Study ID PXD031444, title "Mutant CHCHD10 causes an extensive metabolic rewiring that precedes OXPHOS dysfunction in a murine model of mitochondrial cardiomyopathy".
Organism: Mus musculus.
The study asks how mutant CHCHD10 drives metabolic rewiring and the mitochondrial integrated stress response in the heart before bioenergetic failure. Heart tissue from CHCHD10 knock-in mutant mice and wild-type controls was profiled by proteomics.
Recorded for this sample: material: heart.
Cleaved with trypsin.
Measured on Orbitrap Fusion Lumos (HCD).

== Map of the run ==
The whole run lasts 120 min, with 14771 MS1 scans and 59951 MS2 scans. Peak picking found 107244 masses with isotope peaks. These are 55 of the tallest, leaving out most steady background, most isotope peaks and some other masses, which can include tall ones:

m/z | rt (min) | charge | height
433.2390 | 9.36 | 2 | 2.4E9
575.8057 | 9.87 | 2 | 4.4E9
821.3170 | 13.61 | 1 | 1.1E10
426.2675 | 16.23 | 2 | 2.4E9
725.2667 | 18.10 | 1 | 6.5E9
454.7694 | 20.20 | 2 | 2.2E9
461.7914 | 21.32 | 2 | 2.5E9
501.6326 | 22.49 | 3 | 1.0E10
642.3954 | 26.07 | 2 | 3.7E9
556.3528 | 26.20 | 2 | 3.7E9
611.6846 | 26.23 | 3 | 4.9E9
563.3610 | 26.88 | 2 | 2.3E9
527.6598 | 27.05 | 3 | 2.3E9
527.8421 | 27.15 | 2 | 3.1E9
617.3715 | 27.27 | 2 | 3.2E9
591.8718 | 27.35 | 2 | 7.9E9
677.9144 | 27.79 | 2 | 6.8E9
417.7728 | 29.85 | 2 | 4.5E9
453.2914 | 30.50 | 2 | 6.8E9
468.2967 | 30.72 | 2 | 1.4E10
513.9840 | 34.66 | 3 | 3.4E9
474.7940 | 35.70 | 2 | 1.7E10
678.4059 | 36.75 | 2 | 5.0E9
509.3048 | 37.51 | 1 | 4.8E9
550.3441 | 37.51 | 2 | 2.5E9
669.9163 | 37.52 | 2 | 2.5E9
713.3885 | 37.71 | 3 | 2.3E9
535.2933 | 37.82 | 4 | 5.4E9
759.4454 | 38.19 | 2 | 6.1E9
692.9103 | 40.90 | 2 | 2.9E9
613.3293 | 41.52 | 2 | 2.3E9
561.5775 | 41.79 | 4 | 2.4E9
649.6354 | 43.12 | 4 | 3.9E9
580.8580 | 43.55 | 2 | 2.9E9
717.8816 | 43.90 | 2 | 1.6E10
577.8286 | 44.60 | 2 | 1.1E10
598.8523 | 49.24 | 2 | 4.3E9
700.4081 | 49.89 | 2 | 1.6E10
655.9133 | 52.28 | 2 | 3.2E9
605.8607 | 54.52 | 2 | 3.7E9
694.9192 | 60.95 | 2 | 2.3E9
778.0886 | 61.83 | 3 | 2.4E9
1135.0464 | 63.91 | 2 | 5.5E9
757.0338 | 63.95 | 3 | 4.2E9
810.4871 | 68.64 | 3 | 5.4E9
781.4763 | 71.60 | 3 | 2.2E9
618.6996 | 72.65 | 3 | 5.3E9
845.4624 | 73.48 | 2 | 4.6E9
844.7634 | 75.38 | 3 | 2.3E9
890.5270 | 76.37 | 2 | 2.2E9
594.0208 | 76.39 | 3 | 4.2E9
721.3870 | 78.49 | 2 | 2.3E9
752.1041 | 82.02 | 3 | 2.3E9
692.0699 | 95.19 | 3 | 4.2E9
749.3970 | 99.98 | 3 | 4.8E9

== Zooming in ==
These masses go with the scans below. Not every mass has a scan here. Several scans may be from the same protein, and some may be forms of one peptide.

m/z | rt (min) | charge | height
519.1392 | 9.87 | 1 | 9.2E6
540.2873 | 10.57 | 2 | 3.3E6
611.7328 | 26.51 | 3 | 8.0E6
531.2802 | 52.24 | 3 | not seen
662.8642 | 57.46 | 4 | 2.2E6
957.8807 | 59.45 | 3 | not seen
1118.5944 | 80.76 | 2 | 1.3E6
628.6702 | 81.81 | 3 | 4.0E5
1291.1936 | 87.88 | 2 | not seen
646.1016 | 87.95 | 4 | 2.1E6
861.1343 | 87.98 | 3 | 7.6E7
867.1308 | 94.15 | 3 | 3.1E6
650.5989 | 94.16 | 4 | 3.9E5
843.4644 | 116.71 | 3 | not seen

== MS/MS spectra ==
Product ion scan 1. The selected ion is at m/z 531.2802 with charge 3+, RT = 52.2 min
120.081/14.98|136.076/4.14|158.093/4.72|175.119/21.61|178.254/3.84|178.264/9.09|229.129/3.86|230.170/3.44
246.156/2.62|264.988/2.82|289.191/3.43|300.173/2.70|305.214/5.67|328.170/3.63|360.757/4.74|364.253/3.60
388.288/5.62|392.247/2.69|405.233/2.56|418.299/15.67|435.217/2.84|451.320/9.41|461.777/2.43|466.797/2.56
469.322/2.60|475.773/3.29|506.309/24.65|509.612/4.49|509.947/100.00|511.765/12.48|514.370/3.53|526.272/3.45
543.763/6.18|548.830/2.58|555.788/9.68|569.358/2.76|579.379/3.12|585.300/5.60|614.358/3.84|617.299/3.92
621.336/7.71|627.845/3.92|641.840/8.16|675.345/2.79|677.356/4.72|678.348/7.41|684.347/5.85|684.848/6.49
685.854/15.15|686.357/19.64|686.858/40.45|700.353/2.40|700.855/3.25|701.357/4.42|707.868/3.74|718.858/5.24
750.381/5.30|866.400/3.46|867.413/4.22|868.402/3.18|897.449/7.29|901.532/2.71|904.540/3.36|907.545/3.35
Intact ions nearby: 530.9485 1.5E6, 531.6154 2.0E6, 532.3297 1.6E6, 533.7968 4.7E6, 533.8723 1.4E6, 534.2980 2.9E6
Shortlist: {"(tmtpro)-SM(ox)RFEDFLAR": "firm"}
Protein: 2-oxoglutarate dehydrogenase-like, mitochondrial (Ogdhl, B2RXT3)
Annotated peaks: 175.119 y1, 246.156 y2, 506.309 y4, 621.336 y5, 750.381 y6, 897.449 y7, 392.247 b1, 543.763 b6++, 617.299 b7++, 158.093 y1-NH3, 229.129 y2-NH3, 700.353 b9-H2O++, 364.253 a1, 509.947 prec-CH4SO+++, 120.081 imm F, 305.214 tag ion, 700.855 b9-H2O++ M+1, 701.357 b9-H2O++ M+2

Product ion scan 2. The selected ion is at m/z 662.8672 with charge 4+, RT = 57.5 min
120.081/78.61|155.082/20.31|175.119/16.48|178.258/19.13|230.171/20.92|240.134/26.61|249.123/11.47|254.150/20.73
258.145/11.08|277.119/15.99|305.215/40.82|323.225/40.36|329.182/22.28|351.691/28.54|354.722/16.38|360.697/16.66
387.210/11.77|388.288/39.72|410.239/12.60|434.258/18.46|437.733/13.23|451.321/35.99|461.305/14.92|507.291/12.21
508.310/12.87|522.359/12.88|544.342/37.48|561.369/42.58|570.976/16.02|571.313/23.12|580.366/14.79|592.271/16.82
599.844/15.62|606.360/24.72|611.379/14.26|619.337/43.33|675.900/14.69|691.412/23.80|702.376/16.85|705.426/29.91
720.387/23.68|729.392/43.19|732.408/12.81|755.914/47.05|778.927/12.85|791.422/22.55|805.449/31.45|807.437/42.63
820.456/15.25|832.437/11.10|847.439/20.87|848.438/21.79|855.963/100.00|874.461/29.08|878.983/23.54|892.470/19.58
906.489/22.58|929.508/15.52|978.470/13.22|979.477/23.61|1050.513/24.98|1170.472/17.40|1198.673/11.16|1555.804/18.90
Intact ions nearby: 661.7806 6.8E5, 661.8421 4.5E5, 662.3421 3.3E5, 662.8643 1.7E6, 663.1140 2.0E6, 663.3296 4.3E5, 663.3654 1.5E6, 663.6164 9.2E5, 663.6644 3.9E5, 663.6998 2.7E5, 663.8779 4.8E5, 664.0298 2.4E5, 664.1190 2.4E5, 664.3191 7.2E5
Shortlist: {"QK(tmtpro)FETPGVMQFSVEEK(tmtpro)R": "firm"}
Protein: 2-oxoglutarate dehydrogenase-like, mitochondrial (Ogdhl, B2RXT3)
Annotated peaks: 175.119 y1, 1198.673 y7, 599.844 y7++, 729.392 y9++, 778.927 y10++, 807.437 y11++, 855.963 y12++, 570.976 y12+++, 906.489 y13++, 561.369 b2, 354.722 b3++, 892.470 b13++, 720.387 y9-H2O++, 544.342 b2-NH3, 691.412 b3-NH3, 820.456 b4-NH3, 410.239 b4-H2O++, 254.150 int PGV, 120.081 imm F, 305.215 tag ion, 571.313 y12+++ M+1

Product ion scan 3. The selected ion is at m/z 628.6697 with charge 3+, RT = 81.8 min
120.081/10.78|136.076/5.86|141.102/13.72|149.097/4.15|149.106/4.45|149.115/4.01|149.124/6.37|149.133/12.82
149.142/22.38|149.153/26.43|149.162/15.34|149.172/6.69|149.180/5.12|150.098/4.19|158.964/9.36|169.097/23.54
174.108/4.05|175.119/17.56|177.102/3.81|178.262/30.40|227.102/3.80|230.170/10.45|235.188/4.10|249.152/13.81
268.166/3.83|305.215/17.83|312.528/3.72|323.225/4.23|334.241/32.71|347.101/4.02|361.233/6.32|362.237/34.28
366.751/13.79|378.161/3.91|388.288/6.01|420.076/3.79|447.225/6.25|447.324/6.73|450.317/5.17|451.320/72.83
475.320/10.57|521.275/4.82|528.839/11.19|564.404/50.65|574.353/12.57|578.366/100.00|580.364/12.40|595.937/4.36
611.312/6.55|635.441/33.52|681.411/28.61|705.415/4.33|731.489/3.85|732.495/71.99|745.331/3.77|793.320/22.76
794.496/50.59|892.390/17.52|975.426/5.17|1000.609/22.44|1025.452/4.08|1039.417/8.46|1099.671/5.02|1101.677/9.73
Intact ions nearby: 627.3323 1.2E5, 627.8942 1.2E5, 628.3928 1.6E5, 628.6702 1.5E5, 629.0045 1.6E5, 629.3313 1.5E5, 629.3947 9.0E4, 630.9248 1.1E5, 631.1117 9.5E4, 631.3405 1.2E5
Shortlist: {"FGLEGC(cam)EVM(ox)IPALK(tmtpro)": "firm"}
Protein: 2-oxoglutarate dehydrogenase-like, mitochondrial (Ogdhl, B2RXT3)
Annotated peaks: 451.320 y1, 564.404 y2, 635.441 y3, 732.495 y4, 366.751 y4++, 447.225 b4, 793.320 b7, 892.390 b8, 1039.417 b9, 975.426 b9-CH4SO, 177.102 a2, 347.101 int EGC(cam), 120.081 imm F, 305.215 tag ion

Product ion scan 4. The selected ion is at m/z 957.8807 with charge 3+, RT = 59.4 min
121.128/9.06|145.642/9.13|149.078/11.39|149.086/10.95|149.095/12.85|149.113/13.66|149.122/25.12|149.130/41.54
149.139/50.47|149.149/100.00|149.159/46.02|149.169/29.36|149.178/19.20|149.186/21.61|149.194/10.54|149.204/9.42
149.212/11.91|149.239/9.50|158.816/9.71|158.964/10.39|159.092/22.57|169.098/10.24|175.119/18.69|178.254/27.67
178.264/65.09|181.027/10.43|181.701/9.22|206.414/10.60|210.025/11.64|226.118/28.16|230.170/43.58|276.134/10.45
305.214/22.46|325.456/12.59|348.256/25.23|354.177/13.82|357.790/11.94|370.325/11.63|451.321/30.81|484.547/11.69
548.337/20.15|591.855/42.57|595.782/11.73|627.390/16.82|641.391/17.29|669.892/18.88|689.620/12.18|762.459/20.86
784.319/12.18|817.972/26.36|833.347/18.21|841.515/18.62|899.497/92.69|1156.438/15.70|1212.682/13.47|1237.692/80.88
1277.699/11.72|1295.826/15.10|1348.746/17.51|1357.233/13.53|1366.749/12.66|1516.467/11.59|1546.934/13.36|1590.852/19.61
Shortlist: {"(tmtpro)-ASK(tmtpro)EASVGPAQPQLPAVLQESR": "good"}
Protein: 2-oxoglutarate dehydrogenase-like, mitochondrial (Ogdhl, B2RXT3)
Annotated peaks: 175.119 y1, 899.497 y8, 1237.692 y11, 1590.852 y15, 548.337 b5++, 591.855 b6++, 641.391 b7++, 669.892 b8++, 817.972 b11++, 348.256 a1, 226.118 int GPA, 354.177 int QPQ, 305.214 tag ion

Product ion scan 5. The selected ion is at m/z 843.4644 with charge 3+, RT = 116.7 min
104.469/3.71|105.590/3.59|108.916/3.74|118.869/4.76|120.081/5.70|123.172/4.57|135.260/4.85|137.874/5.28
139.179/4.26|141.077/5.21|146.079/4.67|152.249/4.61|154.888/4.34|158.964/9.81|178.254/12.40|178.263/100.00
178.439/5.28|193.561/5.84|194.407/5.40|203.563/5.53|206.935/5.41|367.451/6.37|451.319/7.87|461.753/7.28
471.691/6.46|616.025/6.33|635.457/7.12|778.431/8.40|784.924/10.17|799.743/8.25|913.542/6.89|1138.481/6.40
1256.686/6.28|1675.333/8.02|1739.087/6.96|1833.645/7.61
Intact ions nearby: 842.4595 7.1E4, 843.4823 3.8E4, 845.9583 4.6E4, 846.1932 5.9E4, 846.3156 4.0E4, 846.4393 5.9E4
Shortlist: unidentified

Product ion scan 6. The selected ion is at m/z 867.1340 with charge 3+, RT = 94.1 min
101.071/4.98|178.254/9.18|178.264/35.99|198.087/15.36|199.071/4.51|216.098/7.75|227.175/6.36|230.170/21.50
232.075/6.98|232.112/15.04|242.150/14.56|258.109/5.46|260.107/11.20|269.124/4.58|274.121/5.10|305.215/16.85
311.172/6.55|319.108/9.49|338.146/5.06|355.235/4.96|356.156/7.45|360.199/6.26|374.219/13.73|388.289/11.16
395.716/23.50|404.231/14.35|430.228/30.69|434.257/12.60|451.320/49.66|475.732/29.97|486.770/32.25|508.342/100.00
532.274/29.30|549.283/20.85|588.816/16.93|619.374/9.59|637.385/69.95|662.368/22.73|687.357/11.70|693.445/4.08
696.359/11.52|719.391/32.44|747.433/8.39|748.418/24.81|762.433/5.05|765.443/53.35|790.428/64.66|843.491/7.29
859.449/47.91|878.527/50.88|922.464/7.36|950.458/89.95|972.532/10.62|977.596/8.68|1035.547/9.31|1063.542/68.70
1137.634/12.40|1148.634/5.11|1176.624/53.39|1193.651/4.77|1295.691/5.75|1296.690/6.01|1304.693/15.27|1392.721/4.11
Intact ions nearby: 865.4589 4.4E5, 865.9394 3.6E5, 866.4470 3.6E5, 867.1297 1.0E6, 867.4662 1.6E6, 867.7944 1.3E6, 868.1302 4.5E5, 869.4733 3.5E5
Shortlist: {"(tmtpro)-EDLGAC(cam)LLQSAC(cam)VLQEGK(tmtpro)": "firm"}
Protein: Cytochrome c oxidase assembly factor 5 (Coa5, Q99M07)
Annotated peaks: 451.320 y1, 508.342 y2, 637.385 y3, 765.443 y4, 878.527 y5, 977.596 y6, 1137.634 y7, 1295.691 y9, 434.257 b1, 549.283 b2, 662.368 b3, 719.391 b4, 790.428 b5, 950.458 b6, 1063.542 b7, 1176.624 b8, 1304.693 b9, 619.374 y3-H2O, 747.433 y4-H2O, 748.418 y4-NH3, 374.219 y4-H2O++, 762.433 a5, 922.464 a6, 1035.547 a7, 1148.634 a8, 198.087 int QS-H2O, 216.098 int QS, 227.175 int LL, 232.075 int AC(cam), 232.112 int C(cam)V-CO, 242.150 int LQ, 258.109 int QE, 260.107 int C(cam)V, 274.121 int C(cam)L, 319.108 int SAC(cam), 355.235 int LLQ, 101.071 imm Q, 305.215 tag ion, 1296.690 y9 M+1

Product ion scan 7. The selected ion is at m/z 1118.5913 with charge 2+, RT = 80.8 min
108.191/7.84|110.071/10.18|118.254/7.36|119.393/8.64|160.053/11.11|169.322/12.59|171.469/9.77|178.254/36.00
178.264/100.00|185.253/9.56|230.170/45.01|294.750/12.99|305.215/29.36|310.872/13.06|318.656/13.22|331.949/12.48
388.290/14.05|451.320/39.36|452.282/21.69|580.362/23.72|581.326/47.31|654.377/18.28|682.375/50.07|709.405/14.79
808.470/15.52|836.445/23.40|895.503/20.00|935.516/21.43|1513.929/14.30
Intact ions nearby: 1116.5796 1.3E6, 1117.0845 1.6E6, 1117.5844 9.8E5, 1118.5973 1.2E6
Shortlist: {"(tmtpro)-FETPGVMQFSVEEK(tmtpro)": "firm"}
Protein: 2-oxoglutarate dehydrogenase-like, mitochondrial (Ogdhl, B2RXT3)
Annotated peaks: 451.320 y1, 580.362 y2, 709.405 y3, 808.470 y4, 895.503 y5, 452.282 b1, 581.326 b2, 682.375 b3, 836.445 b5, 935.516 b6, 654.377 a3, 305.215 tag ion

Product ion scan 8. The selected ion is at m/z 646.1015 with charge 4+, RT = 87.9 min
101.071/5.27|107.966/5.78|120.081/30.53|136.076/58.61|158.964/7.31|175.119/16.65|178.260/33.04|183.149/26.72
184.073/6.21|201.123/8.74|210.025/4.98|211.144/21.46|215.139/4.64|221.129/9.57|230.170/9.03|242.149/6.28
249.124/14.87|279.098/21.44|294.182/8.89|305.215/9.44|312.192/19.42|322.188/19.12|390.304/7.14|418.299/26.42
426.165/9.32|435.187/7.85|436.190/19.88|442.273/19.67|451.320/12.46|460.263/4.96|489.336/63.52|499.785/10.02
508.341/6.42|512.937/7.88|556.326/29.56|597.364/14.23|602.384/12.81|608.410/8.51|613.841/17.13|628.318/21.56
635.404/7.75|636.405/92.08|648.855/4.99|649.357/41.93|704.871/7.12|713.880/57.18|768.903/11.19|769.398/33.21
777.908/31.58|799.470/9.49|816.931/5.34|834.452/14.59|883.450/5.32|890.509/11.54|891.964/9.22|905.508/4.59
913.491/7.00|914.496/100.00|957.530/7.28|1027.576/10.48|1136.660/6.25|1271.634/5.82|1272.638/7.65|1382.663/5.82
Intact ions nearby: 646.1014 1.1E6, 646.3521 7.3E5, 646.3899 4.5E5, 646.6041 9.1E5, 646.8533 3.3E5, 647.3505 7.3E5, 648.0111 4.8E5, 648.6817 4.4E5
Shortlist: {"(tmtpro)-LAFYDLQEADLDK(tmtpro)EFR": "firm"}
Protein: 2-oxoglutarate dehydrogenase-like, mitochondrial (Ogdhl, B2RXT3)
Annotated peaks: 175.119 y1, 322.188 y2, 442.273 y4++, 499.785 y5++, 556.326 y6++, 613.841 y7++, 649.357 y8++, 713.880 y9++, 777.908 y10++, 834.452 y11++, 891.964 y12++, 418.299 b1, 489.336 b2, 636.405 b3, 799.470 b4, 914.496 b5, 1027.576 b6, 704.871 y9-H2O++, 768.903 y10-H2O++, 769.398 y10-NH3++, 883.450 y12-NH3++, 390.304 a1, 608.410 a3, 242.149 int LQ, 279.098 int YD, 426.165 int FYD, 101.071 imm Q, 120.081 imm F, 136.076 imm Y, 305.215 tag ion

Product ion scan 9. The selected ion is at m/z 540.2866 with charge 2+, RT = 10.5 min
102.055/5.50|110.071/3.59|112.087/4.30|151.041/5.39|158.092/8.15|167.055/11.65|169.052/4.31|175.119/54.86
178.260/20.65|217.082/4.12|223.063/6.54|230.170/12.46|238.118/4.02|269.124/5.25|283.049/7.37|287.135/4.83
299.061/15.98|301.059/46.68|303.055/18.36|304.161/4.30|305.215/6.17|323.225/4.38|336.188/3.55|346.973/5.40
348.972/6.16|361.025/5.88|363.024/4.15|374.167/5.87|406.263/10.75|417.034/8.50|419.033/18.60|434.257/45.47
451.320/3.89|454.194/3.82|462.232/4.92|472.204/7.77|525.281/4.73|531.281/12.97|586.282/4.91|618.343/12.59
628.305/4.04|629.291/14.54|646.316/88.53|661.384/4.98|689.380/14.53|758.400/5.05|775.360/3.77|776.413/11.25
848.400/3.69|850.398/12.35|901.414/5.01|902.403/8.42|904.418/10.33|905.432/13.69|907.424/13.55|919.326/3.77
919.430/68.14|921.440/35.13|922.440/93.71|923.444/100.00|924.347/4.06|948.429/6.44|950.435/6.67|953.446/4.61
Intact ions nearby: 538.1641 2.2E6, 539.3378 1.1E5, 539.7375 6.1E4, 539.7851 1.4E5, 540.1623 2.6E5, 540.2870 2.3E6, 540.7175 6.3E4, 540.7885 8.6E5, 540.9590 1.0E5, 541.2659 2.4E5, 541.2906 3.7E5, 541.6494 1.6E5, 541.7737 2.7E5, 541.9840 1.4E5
Shortlist: {"(tmtpro)-EPSASER": "good"}
Protein: Vinexin (Sorbs3, Q9R1Z8)
Annotated peaks: 175.119 y1, 304.161 y2, 462.232 y4, 646.316 y6, 434.257 b1, 618.343 b3, 689.380 b4, 776.413 b5, 158.092 y1-NH3, 287.135 y2-NH3, 374.167 y3-NH3, 628.305 y6-H2O, 629.291 y6-NH3, 758.400 b5-H2O, 406.263 a1, 661.384 a4, 531.281 prec-H2O++, 472.204 int PSASE, 102.055 imm E, 112.087 imm R-NH3, 305.215 tag ion

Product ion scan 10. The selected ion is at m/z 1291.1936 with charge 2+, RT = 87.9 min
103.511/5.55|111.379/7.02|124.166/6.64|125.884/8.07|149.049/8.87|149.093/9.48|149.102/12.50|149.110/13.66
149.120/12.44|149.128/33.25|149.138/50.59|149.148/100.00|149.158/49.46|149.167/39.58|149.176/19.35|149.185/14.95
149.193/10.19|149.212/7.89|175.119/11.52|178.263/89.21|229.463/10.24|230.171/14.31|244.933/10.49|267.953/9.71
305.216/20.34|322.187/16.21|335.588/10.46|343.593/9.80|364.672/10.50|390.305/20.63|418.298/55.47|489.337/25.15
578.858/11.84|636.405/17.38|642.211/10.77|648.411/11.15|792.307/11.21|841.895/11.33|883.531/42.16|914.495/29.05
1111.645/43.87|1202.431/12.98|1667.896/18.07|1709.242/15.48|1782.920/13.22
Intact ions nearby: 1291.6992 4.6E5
The same neutral mass as scan 8, at another charge and at about the same time. The peaks in common include scan 8's b1, b2, b3, b5, y1 and y2.
Shortlist: {"(tmtpro)-LAFYDLQEADLDK(tmtpro)EFR": "firm"}
Protein: 2-oxoglutarate dehydrogenase-like, mitochondrial (Ogdhl, B2RXT3)
Annotated peaks: 175.119 y1, 322.187 y2, 883.531 y4, 1111.645 y6, 1667.896 y11, 1782.920 y12, 418.298 b1, 489.337 b2, 636.405 b3, 914.495 b5, 390.305 a1, 305.216 tag ion

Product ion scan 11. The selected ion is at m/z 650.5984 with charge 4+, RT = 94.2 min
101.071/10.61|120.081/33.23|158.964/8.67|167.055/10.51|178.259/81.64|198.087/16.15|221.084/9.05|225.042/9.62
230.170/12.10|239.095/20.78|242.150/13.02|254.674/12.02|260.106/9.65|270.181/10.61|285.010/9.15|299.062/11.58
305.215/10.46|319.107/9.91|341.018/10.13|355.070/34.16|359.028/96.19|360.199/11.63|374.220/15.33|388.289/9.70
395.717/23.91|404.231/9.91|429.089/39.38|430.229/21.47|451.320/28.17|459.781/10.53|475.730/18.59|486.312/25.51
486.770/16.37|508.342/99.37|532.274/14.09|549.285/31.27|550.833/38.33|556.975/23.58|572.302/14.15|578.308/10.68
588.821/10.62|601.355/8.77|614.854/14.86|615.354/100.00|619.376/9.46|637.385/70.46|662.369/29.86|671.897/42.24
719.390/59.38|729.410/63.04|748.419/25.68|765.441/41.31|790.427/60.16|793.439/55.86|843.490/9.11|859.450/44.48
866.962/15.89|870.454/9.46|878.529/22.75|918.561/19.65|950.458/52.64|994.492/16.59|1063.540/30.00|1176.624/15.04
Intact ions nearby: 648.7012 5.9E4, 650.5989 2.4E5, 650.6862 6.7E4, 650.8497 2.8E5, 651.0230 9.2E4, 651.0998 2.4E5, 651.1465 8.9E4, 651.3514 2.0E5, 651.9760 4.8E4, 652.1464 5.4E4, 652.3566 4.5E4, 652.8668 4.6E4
The same neutral mass as scan 6, at another charge and at about the same time. Shared peaks include scan 6's b6, b7, b8, y1, y2, y3, y4 and y5.
Shortlist: {"(tmtpro)-EDLGAC(cam)LLQSAC(cam)VLQEGK(tmtpro)": "firm"}
Protein: Cytochrome c oxidase assembly factor 5 (Coa5, Q99M07)
Annotated peaks: 451.320 y1, 508.342 y2, 254.674 y2++, 637.385 y3, 765.441 y4, 878.529 y5, 549.285 b2, 662.369 b3, 719.390 b4, 790.427 b5, 950.458 b6, 1063.540 b7, 1176.624 b8, 619.376 y3-H2O, 748.419 y4-NH3, 374.220 y4-H2O++, 242.150 int LGA, 319.107 int SAC(cam), 101.071 imm Q, 305.215 tag ion

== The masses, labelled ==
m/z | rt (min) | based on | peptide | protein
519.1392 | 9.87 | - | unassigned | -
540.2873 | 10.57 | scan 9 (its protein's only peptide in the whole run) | (tmtpro)-EPSASER | Sorbs3 (rests on one peptide)
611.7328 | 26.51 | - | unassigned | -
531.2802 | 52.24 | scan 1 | (tmtpro)-SM(ox)RFEDFLAR | Ogdhl
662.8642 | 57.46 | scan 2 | QK(tmtpro)FETPGVMQFSVEEK(tmtpro)R | Ogdhl
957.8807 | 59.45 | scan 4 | (tmtpro)-ASK(tmtpro)EASVGPAQPQLPAVLQESR | Ogdhl
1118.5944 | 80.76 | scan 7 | (tmtpro)-FETPGVMQFSVEEK(tmtpro) | Ogdhl
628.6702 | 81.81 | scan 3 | FGLEGC(cam)EVM(ox)IPALK(tmtpro) | Ogdhl
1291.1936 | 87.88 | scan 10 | (tmtpro)-LAFYDLQEADLDK(tmtpro)EFR | Ogdhl
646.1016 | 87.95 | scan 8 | (tmtpro)-LAFYDLQEADLDK(tmtpro)EFR | Ogdhl
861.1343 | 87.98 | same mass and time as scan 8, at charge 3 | (tmtpro)-LAFYDLQEADLDK(tmtpro)EFR | Ogdhl
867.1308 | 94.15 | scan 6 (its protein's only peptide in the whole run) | (tmtpro)-EDLGAC(cam)LLQSAC(cam)VLQEGK(tmtpro) | Coa5 (rests on one peptide)
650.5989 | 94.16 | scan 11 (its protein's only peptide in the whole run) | (tmtpro)-EDLGAC(cam)LLQSAC(cam)VLQEGK(tmtpro) | Coa5 (rests on one peptide)
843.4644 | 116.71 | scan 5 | unassigned | -

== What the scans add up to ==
- Scans 1, 2, 3, 4, 7, 8 and 10: 6 peptides of 2-oxoglutarate dehydrogenase-like, mitochondrial (Ogdhl, B2RXT3). These scans cover residues 77-98, 159-174, 223-239, 248-257 and 265-278 of its 1010 residues.